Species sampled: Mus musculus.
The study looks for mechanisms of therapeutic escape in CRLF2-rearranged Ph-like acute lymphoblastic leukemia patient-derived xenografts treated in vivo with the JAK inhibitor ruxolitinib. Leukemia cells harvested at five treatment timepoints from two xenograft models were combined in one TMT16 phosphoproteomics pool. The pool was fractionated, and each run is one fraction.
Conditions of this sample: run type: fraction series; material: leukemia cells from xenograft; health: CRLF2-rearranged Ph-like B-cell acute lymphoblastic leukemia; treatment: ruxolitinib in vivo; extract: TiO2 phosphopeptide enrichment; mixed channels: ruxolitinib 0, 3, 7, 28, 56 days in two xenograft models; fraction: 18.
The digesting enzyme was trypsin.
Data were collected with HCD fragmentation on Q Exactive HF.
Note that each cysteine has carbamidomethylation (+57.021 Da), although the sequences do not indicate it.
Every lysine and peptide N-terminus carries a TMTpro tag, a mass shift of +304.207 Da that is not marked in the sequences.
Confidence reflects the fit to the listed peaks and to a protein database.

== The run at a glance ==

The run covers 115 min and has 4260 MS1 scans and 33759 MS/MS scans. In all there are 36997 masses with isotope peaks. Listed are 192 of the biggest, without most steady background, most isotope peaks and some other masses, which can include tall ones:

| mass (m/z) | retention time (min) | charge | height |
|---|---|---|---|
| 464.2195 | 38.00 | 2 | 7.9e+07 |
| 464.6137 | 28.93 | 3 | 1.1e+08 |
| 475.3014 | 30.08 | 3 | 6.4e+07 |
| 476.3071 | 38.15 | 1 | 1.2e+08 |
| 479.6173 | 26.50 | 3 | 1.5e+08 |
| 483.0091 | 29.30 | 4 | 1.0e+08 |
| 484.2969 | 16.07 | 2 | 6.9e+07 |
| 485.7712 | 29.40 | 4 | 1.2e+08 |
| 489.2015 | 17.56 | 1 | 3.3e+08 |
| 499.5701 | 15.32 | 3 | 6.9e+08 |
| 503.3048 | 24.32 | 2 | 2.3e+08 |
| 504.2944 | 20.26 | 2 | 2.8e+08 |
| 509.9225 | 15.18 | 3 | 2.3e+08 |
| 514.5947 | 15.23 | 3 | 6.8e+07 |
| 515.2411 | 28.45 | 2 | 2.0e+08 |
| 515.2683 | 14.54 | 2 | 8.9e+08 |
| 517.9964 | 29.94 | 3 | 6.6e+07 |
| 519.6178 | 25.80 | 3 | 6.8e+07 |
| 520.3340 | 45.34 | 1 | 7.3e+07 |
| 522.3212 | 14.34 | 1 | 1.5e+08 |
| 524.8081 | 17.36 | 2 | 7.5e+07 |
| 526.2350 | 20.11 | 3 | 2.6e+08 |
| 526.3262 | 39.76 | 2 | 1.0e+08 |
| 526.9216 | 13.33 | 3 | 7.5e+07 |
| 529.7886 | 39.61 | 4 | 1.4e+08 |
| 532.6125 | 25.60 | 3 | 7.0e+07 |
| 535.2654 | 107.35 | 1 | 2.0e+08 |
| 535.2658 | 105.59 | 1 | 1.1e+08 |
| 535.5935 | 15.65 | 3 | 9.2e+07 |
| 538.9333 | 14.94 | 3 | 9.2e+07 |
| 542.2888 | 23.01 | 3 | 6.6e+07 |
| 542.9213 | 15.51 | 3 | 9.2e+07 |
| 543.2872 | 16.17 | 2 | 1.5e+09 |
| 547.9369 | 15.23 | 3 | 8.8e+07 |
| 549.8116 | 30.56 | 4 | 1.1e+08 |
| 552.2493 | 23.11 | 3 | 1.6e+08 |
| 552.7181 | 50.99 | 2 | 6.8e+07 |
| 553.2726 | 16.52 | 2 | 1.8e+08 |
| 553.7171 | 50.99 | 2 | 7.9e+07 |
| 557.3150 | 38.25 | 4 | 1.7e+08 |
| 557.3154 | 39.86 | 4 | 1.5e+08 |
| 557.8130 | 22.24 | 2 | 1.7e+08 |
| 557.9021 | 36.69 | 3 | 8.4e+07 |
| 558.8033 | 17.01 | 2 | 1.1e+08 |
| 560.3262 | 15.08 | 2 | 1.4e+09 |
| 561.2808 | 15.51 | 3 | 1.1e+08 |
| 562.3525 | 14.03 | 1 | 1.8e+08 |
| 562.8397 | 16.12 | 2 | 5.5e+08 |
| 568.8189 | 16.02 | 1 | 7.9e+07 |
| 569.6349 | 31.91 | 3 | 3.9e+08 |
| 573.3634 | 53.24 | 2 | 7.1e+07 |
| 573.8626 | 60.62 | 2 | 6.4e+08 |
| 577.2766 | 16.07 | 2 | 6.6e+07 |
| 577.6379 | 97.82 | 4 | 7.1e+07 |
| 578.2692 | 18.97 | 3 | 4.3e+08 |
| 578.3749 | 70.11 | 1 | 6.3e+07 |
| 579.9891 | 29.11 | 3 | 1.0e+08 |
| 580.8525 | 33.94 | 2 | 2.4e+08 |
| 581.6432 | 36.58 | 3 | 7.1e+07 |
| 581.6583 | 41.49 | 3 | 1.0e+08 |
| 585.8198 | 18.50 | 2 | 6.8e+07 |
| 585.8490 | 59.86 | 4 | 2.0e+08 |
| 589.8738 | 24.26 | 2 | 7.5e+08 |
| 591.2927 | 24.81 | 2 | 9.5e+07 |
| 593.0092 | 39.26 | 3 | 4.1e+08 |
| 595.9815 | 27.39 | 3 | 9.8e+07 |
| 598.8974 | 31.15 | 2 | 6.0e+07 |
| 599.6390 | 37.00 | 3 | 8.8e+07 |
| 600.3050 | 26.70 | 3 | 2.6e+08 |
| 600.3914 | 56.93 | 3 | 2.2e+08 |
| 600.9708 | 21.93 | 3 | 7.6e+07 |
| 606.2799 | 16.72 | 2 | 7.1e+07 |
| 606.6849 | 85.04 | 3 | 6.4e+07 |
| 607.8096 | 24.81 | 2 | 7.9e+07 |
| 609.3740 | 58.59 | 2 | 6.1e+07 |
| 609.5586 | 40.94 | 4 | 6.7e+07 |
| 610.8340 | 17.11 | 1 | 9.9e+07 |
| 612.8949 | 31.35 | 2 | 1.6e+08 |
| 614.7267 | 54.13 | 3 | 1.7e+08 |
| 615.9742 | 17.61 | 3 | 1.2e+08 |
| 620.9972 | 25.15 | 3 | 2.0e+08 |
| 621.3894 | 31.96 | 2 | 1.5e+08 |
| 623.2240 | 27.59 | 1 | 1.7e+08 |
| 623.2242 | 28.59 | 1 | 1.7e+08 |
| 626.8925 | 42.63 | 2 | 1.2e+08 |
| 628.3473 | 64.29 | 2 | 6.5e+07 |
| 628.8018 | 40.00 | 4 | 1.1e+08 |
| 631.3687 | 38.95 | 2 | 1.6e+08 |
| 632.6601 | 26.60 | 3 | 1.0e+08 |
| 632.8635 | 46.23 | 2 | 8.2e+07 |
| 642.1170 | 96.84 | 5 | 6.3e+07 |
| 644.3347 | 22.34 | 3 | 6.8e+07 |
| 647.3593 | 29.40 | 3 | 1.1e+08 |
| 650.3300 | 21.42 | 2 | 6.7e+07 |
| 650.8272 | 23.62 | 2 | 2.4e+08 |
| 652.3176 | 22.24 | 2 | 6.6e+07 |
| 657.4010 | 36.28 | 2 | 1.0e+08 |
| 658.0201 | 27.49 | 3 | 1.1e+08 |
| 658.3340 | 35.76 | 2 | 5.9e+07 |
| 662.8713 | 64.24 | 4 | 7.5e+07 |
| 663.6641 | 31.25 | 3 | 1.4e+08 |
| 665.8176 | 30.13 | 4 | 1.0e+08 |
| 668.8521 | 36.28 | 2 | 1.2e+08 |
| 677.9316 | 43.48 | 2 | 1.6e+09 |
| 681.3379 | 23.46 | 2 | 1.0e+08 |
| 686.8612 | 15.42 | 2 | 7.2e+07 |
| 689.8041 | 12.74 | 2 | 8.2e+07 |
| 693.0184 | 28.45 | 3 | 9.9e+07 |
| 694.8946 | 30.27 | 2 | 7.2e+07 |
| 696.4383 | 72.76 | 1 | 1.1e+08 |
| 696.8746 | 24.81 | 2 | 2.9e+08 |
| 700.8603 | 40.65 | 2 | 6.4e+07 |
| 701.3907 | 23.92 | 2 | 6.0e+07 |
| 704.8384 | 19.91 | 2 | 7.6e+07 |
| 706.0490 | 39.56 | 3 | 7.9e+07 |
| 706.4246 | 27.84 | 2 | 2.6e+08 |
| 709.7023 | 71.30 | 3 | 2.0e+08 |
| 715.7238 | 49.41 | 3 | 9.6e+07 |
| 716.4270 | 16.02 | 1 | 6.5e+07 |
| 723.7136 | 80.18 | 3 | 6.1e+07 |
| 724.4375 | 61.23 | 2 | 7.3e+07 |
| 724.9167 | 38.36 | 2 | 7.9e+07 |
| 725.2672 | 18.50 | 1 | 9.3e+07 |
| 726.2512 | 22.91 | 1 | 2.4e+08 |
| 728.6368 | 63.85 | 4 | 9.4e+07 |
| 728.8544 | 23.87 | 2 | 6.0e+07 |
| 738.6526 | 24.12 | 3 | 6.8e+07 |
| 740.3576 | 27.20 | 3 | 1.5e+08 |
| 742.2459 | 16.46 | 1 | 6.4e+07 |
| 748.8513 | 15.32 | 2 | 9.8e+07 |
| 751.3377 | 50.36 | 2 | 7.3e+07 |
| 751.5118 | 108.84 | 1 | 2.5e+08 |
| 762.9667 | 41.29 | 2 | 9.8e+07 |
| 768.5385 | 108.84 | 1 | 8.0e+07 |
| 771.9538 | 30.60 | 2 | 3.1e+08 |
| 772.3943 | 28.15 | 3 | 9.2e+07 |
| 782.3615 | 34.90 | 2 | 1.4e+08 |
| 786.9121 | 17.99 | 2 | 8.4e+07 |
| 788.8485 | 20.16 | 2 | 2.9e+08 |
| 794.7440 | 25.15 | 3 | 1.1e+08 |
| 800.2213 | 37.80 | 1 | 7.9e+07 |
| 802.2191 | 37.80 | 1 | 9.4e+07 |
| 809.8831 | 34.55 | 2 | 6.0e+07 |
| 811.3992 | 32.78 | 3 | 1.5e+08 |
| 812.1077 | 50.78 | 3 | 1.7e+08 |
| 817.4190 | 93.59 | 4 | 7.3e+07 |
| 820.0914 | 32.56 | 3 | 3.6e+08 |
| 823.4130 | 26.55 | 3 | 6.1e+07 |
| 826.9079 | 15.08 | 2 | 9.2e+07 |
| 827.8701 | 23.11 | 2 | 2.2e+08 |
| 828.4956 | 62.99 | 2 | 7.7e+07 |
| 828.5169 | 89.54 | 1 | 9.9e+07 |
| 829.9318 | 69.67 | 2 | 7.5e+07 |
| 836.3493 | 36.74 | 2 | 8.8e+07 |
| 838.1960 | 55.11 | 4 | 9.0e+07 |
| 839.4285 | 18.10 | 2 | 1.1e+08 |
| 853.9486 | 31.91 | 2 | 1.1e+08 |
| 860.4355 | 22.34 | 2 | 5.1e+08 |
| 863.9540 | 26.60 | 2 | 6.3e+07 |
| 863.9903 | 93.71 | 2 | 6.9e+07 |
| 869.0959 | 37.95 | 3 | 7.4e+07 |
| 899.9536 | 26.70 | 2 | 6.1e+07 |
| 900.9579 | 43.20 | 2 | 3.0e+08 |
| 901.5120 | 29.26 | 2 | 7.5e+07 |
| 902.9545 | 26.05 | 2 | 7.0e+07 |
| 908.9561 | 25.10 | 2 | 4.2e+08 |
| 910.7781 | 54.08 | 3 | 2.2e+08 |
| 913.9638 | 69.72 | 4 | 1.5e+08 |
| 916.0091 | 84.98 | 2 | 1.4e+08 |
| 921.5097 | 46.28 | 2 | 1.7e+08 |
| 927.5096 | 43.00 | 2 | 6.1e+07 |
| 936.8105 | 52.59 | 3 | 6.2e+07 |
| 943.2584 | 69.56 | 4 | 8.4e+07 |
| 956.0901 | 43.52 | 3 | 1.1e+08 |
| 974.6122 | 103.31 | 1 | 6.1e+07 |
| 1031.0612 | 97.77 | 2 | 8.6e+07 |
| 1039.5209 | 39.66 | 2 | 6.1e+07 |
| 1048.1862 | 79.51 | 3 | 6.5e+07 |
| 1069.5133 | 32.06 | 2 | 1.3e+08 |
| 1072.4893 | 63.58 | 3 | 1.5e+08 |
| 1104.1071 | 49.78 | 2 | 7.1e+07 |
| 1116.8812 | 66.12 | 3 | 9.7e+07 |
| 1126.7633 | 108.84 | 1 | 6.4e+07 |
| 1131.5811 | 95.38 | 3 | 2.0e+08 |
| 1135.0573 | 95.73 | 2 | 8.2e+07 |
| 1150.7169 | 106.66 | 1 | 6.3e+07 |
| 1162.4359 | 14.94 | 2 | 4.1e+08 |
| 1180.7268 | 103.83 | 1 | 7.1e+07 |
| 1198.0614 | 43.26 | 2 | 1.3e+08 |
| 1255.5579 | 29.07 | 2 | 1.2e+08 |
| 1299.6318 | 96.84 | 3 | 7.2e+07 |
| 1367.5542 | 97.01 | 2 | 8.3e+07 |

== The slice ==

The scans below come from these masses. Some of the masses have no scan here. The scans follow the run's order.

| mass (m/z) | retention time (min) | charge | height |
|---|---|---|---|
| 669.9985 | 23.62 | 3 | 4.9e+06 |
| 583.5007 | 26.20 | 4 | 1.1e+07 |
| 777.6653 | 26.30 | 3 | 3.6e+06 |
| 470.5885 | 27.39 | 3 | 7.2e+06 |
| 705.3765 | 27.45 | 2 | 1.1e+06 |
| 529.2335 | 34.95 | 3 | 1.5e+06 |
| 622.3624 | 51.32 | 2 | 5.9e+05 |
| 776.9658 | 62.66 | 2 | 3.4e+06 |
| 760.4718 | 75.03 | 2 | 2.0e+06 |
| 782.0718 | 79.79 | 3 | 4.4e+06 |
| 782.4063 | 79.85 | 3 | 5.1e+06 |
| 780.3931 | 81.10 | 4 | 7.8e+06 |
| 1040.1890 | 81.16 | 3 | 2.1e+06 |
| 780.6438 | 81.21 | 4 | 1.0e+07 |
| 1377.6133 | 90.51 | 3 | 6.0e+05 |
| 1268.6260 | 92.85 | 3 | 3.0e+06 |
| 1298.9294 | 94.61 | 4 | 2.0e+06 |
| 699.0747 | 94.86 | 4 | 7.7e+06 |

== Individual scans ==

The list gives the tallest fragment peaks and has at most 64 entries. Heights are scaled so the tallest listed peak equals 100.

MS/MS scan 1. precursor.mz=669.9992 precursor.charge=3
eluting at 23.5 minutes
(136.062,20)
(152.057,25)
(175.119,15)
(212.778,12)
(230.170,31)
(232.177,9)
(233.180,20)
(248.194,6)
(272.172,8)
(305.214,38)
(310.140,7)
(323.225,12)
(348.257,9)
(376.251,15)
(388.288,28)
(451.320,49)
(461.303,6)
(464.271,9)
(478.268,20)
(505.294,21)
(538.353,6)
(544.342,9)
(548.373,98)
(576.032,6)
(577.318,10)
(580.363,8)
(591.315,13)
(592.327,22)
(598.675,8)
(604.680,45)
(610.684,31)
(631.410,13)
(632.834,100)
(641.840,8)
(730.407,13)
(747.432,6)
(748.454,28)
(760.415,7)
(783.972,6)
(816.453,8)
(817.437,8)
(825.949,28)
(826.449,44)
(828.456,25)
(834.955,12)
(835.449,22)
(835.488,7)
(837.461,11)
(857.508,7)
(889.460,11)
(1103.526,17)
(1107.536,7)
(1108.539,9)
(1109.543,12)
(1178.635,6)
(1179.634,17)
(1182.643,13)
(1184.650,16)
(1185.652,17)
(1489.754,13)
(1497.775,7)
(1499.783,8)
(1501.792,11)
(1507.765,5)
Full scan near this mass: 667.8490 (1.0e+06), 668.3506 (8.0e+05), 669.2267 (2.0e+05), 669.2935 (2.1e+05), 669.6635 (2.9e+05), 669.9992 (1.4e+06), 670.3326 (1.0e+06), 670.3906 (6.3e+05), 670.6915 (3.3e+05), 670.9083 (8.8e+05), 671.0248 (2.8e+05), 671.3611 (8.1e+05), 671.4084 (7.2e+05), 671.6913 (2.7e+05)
Candidates, best first:
1. ATDSRWSRDPLY(ph)R with an M+1 precursor	0.35
2. ATDS(ph)RWSRDPLYR with an M+1 precursor	0.05
3. ATDSRWS(ph)RDPLYR with an M+1 precursor	0.05
4. other	0.55
The doubt is over which residue is modified.
Peak labels under the best match:
ion	m/z
y1+	175.119
cleaved tag	305.214
a1+	348.257
b1+	376.251
b3+	592.327
b8++	632.834

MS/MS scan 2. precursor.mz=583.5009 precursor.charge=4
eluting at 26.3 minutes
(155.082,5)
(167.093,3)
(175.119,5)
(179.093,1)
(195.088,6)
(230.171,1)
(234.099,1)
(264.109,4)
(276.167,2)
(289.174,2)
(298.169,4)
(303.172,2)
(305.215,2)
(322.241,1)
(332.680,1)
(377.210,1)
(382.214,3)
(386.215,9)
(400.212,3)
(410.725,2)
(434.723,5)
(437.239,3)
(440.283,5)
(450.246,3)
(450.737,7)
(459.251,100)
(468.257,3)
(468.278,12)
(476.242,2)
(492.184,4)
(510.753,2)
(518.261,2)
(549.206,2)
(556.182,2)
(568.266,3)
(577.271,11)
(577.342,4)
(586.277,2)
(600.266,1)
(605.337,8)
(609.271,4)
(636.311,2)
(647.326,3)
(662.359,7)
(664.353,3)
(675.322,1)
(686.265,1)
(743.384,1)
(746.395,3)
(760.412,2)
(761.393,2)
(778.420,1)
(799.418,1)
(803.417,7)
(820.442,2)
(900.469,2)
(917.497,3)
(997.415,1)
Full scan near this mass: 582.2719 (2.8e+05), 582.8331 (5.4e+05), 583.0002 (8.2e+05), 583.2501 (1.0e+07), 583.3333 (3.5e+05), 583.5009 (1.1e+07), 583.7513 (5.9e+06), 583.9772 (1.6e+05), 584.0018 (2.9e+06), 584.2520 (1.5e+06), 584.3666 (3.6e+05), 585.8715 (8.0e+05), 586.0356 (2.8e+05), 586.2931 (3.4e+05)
Candidates, best first:
1. YHGHS(ph)M(ox)SDPGVS(ph)YRTR with an M+1 precursor	0.50
2. YHGHSM(ox)S(ph)DPGVS(ph)YRTR with an M+1 precursor	0.45
The doubt is over which residue is modified.
Peak labels under the best match:
ion	m/z
int PG	155.082
int HG-CO	167.093
y1+	175.119
int HG	195.088
y2+	276.167
y4++	298.169
b2++	303.172
cleaved tag	305.215
y5-H3PO4++	332.680
y6-H3PO4++	382.214
b4++	400.212
y7-H3PO4++	410.725
b5-H3PO4++	434.723
a1+	440.283
y8-H3PO4++	459.251
b1+	468.278
a2+	577.342
y10-H2O++	600.266
b2+	605.337
y10++	609.271
b3+	662.359
y5-H3PO4+	664.353
b4+	799.418
y7-H3PO4+	820.442
y8-H3PO4+	917.497

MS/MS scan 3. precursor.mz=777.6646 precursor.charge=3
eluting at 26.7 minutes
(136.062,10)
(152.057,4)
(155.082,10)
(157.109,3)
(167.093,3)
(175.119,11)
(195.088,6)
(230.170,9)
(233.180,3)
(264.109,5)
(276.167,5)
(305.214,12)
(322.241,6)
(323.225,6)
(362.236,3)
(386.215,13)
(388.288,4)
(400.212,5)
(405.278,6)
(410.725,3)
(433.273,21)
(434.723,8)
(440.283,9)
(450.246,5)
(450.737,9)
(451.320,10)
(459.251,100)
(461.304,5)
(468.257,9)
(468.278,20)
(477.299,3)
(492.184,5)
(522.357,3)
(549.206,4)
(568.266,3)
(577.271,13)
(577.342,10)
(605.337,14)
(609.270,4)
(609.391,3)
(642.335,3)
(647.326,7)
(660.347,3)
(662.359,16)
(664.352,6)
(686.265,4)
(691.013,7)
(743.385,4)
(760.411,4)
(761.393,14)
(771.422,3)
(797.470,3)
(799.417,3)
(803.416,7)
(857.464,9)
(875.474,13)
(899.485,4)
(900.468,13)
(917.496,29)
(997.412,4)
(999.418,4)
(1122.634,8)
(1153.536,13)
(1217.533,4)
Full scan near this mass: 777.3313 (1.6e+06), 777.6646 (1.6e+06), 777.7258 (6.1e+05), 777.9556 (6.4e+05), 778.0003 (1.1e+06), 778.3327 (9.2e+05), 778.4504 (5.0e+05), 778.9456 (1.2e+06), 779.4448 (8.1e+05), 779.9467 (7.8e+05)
Candidates, best first:
1. YHGHSM(ox)S(ph)DPGVS(ph)YRTR with an M+1 precursor	0.40
2. YHGHS(ph)M(ox)SDPGVS(ph)YRTR with an M+1 precursor	0.40
3. other	0.20
The doubt is over which residue is modified.
Peak labels under the best match:
ion	m/z
int PG	155.082
y1-H2O+	157.109
int HG-CO	167.093
y1+	175.119
int HG	195.088
y2+	276.167
cleaved tag	305.214
b4++	400.212
y7-H3PO4++	410.725
b5-H2O++	434.723
a1+	440.283
y8-H3PO4++	459.251
b1+	468.278
a2+	577.342
b2+	605.337
b8-H3PO4++	609.270
b3+	662.359
y5-H3PO4+	664.352
a4+	771.422
b4+	799.417
y8-H3PO4+	917.496
b8-H3PO4+	1217.533

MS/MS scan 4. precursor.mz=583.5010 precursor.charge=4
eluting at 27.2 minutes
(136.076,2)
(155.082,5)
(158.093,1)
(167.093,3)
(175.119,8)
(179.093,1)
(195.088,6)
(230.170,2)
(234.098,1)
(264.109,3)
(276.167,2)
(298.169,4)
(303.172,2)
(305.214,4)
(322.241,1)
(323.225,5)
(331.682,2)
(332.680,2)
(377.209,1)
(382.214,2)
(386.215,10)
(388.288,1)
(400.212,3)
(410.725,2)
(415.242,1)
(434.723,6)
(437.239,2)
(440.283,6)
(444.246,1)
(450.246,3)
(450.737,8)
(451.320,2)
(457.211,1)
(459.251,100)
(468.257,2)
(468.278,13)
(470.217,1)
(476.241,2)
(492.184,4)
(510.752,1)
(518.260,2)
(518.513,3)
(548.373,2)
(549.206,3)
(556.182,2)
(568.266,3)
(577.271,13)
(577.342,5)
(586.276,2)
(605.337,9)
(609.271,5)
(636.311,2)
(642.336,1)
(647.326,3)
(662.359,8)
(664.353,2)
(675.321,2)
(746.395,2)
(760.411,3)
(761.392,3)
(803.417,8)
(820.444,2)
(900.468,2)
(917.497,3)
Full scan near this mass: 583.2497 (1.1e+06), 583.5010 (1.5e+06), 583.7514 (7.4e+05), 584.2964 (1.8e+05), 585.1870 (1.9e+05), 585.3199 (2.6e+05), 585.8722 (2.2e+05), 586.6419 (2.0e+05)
Candidates, best first:
1. YHGHS(ph)M(ox)SDPGVS(ph)YRTR with an M+1 precursor	0.70
2. YHGHSM(ox)S(ph)DPGVS(ph)YRTR with an M+1 precursor	0.25
The doubt is over which residue is modified.
Peak labels under the best match:
ion	m/z
Imm-Y	136.076
int PG	155.082
y1-NH3+	158.093
int HG-CO	167.093
y1+	175.119
int HG	195.088
y2+	276.167
y4++	298.169
b2++	303.172
cleaved tag	305.214
b3++	331.682
y5-H3PO4++	332.680
y6-H3PO4++	382.214
b4++	400.212
y7-H3PO4++	410.725
y3-NH3+	415.242
b5-H3PO4++	434.723
a1+	440.283
y8-H3PO4++	459.251
b1+	468.278
a2+	577.342
b2+	605.337
y10++	609.271
b3+	662.359
y5-H3PO4+	664.353
y7-H3PO4+	820.444
y8-H3PO4+	917.497

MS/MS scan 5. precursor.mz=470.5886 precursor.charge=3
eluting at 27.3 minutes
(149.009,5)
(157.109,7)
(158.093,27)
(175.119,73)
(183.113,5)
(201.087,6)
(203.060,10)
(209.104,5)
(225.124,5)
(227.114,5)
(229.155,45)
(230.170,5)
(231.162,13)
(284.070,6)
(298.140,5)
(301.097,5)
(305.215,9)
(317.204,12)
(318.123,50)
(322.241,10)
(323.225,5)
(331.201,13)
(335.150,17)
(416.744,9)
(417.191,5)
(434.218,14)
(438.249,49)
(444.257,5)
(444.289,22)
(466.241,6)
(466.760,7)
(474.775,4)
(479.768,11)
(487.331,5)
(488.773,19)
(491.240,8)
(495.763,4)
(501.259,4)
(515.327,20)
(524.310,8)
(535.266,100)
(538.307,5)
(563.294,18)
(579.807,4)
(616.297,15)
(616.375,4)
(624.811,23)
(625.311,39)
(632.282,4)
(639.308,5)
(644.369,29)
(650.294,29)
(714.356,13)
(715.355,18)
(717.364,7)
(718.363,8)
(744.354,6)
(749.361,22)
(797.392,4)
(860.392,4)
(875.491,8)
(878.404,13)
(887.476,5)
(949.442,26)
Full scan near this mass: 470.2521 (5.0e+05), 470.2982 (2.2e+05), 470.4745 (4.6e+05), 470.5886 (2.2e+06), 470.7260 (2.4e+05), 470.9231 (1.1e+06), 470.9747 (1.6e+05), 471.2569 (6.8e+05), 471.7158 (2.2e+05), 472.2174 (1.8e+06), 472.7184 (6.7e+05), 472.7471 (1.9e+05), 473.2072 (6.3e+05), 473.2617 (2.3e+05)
Candidates, best first:
1. RAEVDTVCR	0.99
Peak labels:
ion	m/z
y1-H2O+	157.109
y1-NH3+	158.093
y1+	175.119
int AE	201.087
b1++	231.162
cleaved tag	305.215
y2-NH3+	318.123
b3++	331.201
y2+	335.150
y3-NH3+	417.191
y3+	434.218
b5++	438.249
b6-H2O++	479.768
b6++	488.773
b2-NH3+	515.327
y4+	535.266
b7++	538.307
y5-H2O+	632.282
b3-NH3+	644.369
y5+	650.294
y6+	749.361
y7-H2O+	860.392
b5+	875.491
y7+	878.404
y8+	949.442

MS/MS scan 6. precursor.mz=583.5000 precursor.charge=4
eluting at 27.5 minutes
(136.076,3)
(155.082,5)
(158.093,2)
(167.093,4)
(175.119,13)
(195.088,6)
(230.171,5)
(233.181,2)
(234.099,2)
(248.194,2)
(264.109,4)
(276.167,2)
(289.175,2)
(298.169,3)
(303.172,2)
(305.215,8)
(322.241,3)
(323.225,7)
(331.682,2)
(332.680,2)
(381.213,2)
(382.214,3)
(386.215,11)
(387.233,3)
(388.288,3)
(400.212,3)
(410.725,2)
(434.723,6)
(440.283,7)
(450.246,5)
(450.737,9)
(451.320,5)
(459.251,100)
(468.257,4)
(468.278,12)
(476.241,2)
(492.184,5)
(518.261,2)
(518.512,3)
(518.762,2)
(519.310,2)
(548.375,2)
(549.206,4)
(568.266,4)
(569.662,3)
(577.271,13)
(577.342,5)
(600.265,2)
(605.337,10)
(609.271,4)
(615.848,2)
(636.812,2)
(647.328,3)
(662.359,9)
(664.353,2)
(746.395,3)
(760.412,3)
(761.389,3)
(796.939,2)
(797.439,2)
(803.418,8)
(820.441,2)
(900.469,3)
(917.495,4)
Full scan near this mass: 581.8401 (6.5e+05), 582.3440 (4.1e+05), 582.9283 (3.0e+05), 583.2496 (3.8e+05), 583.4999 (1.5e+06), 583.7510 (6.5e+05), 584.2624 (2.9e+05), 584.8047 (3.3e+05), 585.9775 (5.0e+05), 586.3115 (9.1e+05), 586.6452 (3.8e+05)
Candidates, best first:
1. YHGHSM(ox)S(ph)DPGVS(ph)YRTR with an M+1 precursor	0.55
2. YHGHS(ph)M(ox)SDPGVS(ph)YRTR with an M+1 precursor	0.30
3. other	0.15
The doubt is over which residue is modified.
Peak labels under the best match:
ion	m/z
Imm-Y	136.076
int PG	155.082
y1-NH3+	158.093
int HG-CO	167.093
y1+	175.119
int HG	195.088
y2+	276.167
y4++	298.169
b2++	303.172
cleaved tag	305.215
b3++	331.682
y5-H3PO4++	332.680
y6-H3PO4++	382.214
b4++	400.212
y7-H3PO4++	410.725
b5-H2O++	434.723
a1+	440.283
y8-H3PO4++	459.251
b1+	468.278
a2+	577.342
y10-H3PO4++	600.265
b2+	605.337
b8-H3PO4++	609.271
b3+	662.359
y5-H3PO4+	664.353
y7-H3PO4+	820.441
y8-H3PO4+	917.495

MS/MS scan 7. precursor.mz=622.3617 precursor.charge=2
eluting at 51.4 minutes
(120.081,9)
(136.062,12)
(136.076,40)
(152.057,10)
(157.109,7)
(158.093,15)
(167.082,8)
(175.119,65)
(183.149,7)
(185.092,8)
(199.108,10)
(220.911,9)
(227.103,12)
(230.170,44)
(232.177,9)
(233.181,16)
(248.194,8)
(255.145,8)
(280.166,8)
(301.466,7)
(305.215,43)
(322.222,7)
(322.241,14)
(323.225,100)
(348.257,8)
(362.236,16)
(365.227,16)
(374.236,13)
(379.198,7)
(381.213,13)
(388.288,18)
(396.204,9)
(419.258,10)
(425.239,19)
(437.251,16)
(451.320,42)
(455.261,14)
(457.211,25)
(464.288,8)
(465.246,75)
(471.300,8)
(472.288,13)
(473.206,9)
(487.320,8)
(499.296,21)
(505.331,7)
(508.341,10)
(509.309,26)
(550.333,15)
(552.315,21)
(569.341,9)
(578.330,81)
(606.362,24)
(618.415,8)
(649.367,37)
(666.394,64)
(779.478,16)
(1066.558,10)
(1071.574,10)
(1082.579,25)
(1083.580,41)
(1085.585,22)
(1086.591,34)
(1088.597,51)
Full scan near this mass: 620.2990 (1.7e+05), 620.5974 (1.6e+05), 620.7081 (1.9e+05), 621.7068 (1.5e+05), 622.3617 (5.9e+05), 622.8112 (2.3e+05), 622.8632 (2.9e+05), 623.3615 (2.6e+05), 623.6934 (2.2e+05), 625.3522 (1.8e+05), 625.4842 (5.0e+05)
Candidates, best first:
1. CLPPPSIR	0.99
Peak labels:
ion	m/z
y1-H2O+	157.109
y1-NH3+	158.093
y1+	175.119
cleaved tag	305.215
int PPPS	379.198
a1+	437.251
y4-NH3+	455.261
b1+	465.246
y4+	472.288
a2+	550.333
y5-NH3+	552.315
y5+	569.341
b2+	578.330
y6-NH3+	649.367
y6+	666.394
y7+	779.478

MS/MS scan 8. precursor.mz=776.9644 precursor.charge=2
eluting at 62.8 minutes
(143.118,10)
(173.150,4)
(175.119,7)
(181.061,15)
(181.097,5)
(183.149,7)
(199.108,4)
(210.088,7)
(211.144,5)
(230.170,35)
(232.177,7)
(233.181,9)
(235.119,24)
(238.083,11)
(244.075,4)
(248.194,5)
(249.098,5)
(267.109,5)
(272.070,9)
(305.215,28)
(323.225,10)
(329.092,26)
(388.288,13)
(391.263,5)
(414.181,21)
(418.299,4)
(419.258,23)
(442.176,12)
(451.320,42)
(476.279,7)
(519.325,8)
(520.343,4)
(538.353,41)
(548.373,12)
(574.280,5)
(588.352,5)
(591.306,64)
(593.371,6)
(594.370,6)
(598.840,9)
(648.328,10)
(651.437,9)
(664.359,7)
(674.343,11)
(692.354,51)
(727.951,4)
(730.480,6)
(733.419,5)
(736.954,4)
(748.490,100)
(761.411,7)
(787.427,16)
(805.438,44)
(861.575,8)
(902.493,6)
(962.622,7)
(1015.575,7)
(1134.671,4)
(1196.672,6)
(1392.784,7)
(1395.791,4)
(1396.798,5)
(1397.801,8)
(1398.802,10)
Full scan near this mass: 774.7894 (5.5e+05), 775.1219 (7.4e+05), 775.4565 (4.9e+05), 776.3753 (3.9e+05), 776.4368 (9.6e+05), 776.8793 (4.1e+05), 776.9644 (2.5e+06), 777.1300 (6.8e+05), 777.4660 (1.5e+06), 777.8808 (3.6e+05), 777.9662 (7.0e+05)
Candidates, best first:
1. NGDTLPLSK	0.99
Peak labels:
ion	m/z
int LP-CO	183.149
int LP	211.144
cleaved tag	305.215
a1+	391.263
b1+	419.258
y1+	451.320
b2+	476.279
y2-H2O+	520.343
y2+	538.353
b3-NH3+	574.280
b3+	591.306
y3+	651.437
a4+	664.359
b4-H2O+	674.343
b4+	692.354
y4-H2O+	730.480
y4+	748.490
b5-H2O+	787.427
b5+	805.438
y5+	861.575
b6+	902.493
y6+	962.622
b7+	1015.575
y8+	1134.671

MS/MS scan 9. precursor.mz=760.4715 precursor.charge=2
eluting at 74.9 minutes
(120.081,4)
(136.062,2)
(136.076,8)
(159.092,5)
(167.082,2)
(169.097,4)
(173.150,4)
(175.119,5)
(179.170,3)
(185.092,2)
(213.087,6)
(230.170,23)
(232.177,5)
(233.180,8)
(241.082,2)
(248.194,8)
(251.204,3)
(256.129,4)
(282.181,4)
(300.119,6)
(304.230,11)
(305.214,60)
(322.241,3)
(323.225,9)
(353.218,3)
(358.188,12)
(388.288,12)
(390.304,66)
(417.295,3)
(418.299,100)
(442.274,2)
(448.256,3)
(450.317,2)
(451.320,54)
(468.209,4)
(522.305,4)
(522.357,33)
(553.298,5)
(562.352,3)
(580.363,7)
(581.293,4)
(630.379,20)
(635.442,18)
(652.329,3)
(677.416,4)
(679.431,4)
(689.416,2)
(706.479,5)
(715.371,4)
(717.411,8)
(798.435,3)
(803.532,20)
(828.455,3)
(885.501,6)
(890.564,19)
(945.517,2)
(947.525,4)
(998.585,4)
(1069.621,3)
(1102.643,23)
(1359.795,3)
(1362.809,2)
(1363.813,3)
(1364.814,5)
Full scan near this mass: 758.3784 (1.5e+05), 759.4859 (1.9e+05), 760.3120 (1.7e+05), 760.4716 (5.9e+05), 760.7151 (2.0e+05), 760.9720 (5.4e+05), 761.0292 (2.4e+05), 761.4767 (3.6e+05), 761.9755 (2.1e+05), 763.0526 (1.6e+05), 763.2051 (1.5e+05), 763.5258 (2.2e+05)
Candidates, best first:
1. LPDSPALAK	0.99
Peak labels:
ion	m/z
int SP-H2O	167.082
int PA	169.097
int SP	185.092
int PD	213.087
int SPA	256.129
int PAL	282.181
int PDS	300.119
cleaved tag	305.214
int PALA	353.218
a1+	390.304
b1+	418.299
y1+	451.320
int PDSPA	468.209
y2+	522.357
int PDSPAL	581.293
b3+	630.379
y3+	635.442
a4+	689.416
y4+	706.479
b4+	717.411
y5+	803.532
b6+	885.501
y6+	890.564
b7+	998.585
b8+	1069.621
y8+	1102.643

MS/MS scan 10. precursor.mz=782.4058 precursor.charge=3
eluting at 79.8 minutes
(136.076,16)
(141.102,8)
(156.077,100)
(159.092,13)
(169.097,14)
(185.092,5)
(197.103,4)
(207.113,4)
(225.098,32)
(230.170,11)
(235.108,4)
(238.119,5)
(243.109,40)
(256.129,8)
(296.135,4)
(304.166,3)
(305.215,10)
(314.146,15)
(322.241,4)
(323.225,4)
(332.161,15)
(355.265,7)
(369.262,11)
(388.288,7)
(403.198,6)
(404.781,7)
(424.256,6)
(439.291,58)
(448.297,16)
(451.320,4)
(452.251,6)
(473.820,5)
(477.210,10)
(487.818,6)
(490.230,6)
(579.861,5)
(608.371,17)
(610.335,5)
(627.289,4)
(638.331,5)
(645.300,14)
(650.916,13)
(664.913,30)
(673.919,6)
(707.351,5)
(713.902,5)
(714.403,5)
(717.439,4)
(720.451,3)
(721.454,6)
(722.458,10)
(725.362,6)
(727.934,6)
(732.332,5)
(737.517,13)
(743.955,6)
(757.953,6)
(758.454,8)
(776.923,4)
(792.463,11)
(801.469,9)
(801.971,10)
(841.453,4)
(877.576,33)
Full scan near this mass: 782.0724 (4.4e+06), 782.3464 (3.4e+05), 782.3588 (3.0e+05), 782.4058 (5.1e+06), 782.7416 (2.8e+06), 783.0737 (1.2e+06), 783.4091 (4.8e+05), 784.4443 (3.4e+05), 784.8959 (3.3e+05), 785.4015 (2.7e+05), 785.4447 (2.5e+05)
Candidates, best first:
1. KAS(ph)PPSGLWSPAYASH with an M+1 precursor	0.95
Peak labels:
ion	m/z
Imm-Y	136.076
int PA-CO	141.102
y1+	156.077
Imm-W	159.092
int PA	169.097
int PS	185.092
int AY-CO	207.113
y2-H2O+	225.098
int AY	235.108
int SPA-H2O	238.119
y2+	243.109
int SPA	256.129
y3-H2O+	296.135
cleaved tag	305.215
y3+	314.146
int PAY	332.161
b1++	369.262
int PAYA	403.198
b2++	404.781
b3-H3PO4++	439.291
int PPSGL	452.251
y4+	477.210
b4-H3PO4++	487.818
int PAYAS	490.230
b6-H3PO4++	579.861
b7-H3PO4++	608.371
y6-H2O+	627.289
int PPSGLW	638.331
y6+	645.300
b8-H3PO4++	664.913
b8++	713.902
b8++ iso1	714.403
y7+	732.332
b1+	737.517
b9-H3PO4++	757.953
b9-H3PO4++ iso1	758.454
b10-H3PO4++	801.469
b10-H3PO4++ iso1	801.971
b10-H2O++	841.453
b3-H3PO4+	877.576

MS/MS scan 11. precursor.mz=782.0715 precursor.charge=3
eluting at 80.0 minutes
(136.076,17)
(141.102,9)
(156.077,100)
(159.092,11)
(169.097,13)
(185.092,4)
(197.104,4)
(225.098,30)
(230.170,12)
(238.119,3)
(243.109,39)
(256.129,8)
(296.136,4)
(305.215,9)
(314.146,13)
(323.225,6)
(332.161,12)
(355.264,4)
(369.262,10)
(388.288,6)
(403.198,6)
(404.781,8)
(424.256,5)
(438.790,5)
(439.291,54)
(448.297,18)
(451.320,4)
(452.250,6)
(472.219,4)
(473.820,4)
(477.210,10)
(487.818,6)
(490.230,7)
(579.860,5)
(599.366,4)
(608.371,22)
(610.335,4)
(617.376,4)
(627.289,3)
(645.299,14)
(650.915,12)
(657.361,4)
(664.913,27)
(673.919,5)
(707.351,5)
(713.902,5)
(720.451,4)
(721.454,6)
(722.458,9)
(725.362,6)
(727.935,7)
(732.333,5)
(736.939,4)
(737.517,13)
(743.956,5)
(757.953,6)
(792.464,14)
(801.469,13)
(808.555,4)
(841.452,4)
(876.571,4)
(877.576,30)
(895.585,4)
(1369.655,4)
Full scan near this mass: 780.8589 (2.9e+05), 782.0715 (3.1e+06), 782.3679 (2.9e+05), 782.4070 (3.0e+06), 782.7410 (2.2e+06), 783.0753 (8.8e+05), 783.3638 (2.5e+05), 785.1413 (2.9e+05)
Candidates, best first:
1. KAS(ph)PPSGLWSPAYASH	0.98
Peak labels:
ion	m/z
Imm-Y	136.076
int PA-CO	141.102
y1+	156.077
Imm-W	159.092
int PA	169.097
int PS	185.092
y2-H2O+	225.098
int SPA-H2O	238.119
y2+	243.109
int SPA	256.129
y3-H2O+	296.136
cleaved tag	305.215
y3+	314.146
int PAY	332.161
b1++	369.262
int PAYA	403.198
b2++	404.781
b3-H3PO4++	439.291
int PPSGL	452.250
y4+	477.210
b4-H3PO4++	487.818
int PAYAS	490.230
b6-H3PO4++	579.860
b7-H3PO4++	608.371
y6-H2O+	627.289
y6+	645.299
b7++	657.361
b8-H3PO4++	664.913
b8++	713.902
y7+	732.333
b1+	737.517
b9-H3PO4++	757.953
b10-H3PO4++	801.469
b2+	808.555
b10-H2O++	841.452
b3-H3PO4+	877.576
y13+	1369.655

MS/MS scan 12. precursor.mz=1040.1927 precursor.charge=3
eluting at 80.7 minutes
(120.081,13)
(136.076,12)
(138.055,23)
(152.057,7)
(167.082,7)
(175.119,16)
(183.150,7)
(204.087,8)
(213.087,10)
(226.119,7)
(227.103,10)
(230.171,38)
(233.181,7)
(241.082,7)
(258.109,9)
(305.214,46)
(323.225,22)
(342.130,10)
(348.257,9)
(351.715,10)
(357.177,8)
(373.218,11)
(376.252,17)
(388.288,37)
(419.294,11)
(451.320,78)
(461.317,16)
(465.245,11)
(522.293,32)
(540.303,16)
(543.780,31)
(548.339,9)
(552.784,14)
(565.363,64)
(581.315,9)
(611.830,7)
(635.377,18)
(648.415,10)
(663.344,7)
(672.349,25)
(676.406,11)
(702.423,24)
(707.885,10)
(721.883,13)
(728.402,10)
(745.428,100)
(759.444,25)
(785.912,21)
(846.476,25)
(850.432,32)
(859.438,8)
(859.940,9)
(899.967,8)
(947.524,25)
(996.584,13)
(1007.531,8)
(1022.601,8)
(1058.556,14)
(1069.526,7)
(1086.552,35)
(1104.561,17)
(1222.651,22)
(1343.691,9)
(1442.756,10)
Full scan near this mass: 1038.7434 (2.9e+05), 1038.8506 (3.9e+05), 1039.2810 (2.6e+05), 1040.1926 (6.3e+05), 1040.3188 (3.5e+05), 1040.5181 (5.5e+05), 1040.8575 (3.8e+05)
Candidates, best first:
1. RSQS(ph)PEDLSGVQEVFQTSGHNK	0.90
Peak labels:
ion	m/z
Imm-F	120.081
int PE	227.103
int QE	258.109
cleaved tag	305.214
int PED	342.130
y3++	351.715
int VQE	357.177
b4-H3PO4++	373.218
y1+	451.320
b1+	461.317
b7-H3PO4++	543.780
y2+	565.363
y8++	611.830
a3+	648.415
b10-H3PO4++	672.349
b3+	676.406
y3+	702.423
b11-H3PO4++	721.883
b4-H3PO4+	745.428
y4+	759.444
b12-H3PO4++	785.912
y5+	846.476
b13-H3PO4++	850.432
y13-NH3++	859.438
y13-NH3++ iso1	859.940
b14-H3PO4++	899.967
y6+	947.524
prec-H3PO4+++	1007.531
y7-NH3+	1058.556
b7-H3PO4+	1086.552
y8+	1222.651
b10-H3PO4+	1343.691
b11-H3PO4+	1442.756

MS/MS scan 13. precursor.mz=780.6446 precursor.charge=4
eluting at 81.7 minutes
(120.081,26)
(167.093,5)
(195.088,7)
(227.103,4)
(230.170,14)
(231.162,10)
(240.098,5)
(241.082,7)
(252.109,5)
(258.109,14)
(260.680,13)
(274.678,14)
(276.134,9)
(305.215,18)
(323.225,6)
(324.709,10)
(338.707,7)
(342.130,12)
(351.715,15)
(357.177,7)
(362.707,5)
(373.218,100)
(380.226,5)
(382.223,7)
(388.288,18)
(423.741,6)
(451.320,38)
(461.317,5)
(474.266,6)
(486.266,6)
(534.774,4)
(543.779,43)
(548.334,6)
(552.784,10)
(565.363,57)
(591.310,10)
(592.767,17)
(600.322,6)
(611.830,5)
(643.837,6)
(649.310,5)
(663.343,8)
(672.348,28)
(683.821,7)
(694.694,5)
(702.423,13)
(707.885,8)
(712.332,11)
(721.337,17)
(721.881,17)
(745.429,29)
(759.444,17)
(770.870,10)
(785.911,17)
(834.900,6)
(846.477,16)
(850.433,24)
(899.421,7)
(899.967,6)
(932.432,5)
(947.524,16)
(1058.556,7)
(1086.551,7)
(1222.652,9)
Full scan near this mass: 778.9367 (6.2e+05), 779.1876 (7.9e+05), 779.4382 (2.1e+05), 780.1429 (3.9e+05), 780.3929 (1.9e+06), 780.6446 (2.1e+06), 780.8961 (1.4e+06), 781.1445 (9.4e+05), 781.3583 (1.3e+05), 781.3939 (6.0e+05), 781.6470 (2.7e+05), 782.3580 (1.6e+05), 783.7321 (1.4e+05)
Candidates, best first:
1. RSQS(ph)PEDLSGVQEVFQTSGHNK with an M+1 precursor	0.99
Peak labels:
ion	m/z
Imm-F	120.081
int GH-CO	167.093
int GH	195.088
int PE	227.103
b1++	231.162
int QE-H2O	240.098
int HN	252.109
int QE	258.109
b2++	274.678
int FQ	276.134
cleaved tag	305.215
b3++	338.707
int PED	342.130
y3++	351.715
int VQE	357.177
b4-H3PO4++	373.218
y4++	380.226
y5++	423.741
y1+	451.320
b1+	461.317
y6++	474.266
b6-H3PO4++	486.266
b7-H3PO4++	543.779
y2-NH3+	548.334
y2+	565.363
b7++	592.767
b8-H3PO4++	600.322
y8++	611.830
b9-H3PO4++	643.837
b8++	649.310
b10-H3PO4++	672.348
b9-H2O++	683.821
y3+	702.423
b10-H2O++	712.332
b10++	721.337
b11-H3PO4++	721.881
b4-H3PO4+	745.429
y4+	759.444
b11++	770.870
b12-H3PO4++	785.911
b12++	834.900
y5+	846.477
b13-H3PO4++	850.433
b13++	899.421
b14-H3PO4++	899.967
y6+	947.524
y7-NH3+	1058.556
b7-H3PO4+	1086.551
y8+	1222.652

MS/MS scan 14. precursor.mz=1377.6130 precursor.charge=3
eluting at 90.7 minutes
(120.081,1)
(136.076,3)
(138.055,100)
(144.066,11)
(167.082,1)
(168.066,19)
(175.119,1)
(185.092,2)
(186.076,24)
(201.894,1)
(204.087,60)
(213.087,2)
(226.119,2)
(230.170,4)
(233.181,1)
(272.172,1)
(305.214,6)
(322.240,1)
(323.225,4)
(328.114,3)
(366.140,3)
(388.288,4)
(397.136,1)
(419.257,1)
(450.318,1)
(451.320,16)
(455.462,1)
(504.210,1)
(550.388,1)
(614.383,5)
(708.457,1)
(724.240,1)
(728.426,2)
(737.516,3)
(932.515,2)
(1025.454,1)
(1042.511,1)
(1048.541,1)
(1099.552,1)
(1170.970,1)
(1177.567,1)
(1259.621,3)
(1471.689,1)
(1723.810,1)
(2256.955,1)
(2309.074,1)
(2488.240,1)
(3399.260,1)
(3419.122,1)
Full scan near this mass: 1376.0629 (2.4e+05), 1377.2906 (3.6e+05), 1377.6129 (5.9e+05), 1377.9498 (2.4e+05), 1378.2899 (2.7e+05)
Candidates, best first: none found

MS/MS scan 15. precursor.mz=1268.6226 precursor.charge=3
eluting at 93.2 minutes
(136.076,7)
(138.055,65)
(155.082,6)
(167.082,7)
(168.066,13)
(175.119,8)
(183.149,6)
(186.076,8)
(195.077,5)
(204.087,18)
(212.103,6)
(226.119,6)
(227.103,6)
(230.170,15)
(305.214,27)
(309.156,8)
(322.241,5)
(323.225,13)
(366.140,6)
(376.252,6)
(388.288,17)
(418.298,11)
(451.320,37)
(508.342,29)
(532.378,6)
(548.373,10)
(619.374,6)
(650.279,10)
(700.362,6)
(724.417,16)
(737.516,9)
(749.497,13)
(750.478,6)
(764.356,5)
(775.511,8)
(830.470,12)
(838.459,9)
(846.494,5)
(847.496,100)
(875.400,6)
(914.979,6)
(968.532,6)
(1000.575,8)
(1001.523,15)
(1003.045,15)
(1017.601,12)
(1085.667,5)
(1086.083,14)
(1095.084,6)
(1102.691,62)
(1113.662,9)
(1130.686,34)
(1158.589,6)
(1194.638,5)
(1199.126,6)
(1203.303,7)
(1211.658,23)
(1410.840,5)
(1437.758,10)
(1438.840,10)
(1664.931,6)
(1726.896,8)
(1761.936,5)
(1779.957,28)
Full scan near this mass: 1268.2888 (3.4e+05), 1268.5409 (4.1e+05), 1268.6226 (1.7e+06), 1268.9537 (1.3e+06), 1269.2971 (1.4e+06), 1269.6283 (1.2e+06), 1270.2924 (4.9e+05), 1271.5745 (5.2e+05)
Candidates, best first:
1. LRTGDLGIPPNPEDRS(ph)PS(ph)PEPIYNSEGK	0.99
Peak labels:
ion	m/z
Imm-Y	136.076
int PN	212.103
int PE	227.103
cleaved tag	305.214
int PPN	309.156
b1+	418.298
y1+	451.320
y2+	508.342
y3-H2O+	619.374
int PPNPED	650.279
y4+	724.417
b5-NH3+	830.470
y5+	838.459
b5+	847.496
b15++	968.532
b7-NH3+	1000.575
y6+	1001.523
b16-H3PO4++	1003.045
b7+	1017.601
a8+	1102.691
b8-NH3+	1113.662
b8+	1130.686
y8-NH3+	1194.638
y8+	1211.658
a11+	1410.840
y10+	1437.758
b11+	1438.840
b13+	1664.931
b14-H2O+	1761.936
b14+	1779.957

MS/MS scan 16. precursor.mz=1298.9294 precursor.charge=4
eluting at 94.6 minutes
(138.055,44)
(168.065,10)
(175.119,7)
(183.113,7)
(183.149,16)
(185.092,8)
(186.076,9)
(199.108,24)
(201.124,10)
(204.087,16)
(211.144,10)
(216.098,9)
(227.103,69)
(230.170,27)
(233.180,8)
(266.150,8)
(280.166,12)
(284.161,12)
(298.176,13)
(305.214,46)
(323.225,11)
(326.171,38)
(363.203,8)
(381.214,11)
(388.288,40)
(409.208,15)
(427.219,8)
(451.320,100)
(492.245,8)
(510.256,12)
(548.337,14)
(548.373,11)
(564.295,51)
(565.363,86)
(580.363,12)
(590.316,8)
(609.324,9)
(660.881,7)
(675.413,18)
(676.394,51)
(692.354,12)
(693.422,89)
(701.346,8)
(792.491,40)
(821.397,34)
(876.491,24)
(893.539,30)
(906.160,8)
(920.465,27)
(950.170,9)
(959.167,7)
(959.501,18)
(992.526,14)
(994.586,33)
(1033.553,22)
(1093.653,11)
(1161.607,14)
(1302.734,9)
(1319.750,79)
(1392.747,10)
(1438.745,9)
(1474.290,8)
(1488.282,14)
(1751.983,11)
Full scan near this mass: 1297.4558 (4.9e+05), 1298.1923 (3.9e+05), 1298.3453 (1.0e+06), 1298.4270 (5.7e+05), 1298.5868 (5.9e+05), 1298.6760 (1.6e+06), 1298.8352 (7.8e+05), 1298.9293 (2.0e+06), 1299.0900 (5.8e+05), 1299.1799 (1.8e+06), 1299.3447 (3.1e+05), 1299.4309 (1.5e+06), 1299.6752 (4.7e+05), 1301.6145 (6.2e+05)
Candidates, best first:
1. LFQVS(ph)TLDAALSGN(deam)LSGVEGFTTQEDQEM(ox)LSRIEKQLK	0.25
2. LFQVS(ph)TLDAALSGNLSGVEGFTTQEDQEM(ox)LSRIEKQLK with an M+1 precursor	0.10
3. LFQVS(ph)TLDAALSGNLSGVEGFTTQ(deam)EDQEM(ox)LSRIEKQLK	0.05
4. LFQVS(ph)TLDAALSGNLSGVEGFTTQEDQ(deam)EM(ox)LSRIEKQLK	0.05
5. other	0.55
The extra dalton could be deamidation or an isotope peak.
Peak labels under the best match:
ion	m/z
cleaved tag	305.214
y1+	451.320
b2+	565.363
b3-H2O+	675.413
b3-NH3+	676.394
b3+	693.422
b4+	792.491
y18+++	950.170
b5+	959.501

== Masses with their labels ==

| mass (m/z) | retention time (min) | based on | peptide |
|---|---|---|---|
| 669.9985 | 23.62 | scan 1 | ATDSRWSRDPLY(ph)R with an M+1 precursor (only a guess) |
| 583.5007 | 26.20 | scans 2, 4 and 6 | YHGHS(ph)M(ox)SDPGVS(ph)YRTR with an M+1 precursor (site uncertain) |
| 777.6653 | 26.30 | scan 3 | YHGHSM(ox)S(ph)DPGVS(ph)YRTR with an M+1 precursor (site uncertain) |
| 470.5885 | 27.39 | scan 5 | RAEVDTVCR |
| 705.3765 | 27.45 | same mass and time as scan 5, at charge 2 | RAEVDTVCR |
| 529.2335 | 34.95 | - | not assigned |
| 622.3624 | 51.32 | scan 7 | CLPPPSIR |
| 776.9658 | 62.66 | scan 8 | NGDTLPLSK |
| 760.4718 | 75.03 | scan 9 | LPDSPALAK |
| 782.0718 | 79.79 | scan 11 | KAS(ph)PPSGLWSPAYASH |
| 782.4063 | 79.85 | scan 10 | KAS(ph)PPSGLWSPAYASH with an M+1 precursor |
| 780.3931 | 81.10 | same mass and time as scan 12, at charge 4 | RSQS(ph)PEDLSGVQEVFQTSGHNK |
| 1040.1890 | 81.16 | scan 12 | RSQS(ph)PEDLSGVQEVFQTSGHNK |
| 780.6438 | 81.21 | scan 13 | RSQS(ph)PEDLSGVQEVFQTSGHNK with an M+1 precursor |
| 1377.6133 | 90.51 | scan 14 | not assigned |
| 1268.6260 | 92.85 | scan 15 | LRTGDLGIPPNPEDRS(ph)PS(ph)PEPIYNSEGK |
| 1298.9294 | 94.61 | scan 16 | LFQVS(ph)TLDAALSGN(deam)LSGVEGFTTQEDQEM(ox)LSRIEKQLK (only a guess) |
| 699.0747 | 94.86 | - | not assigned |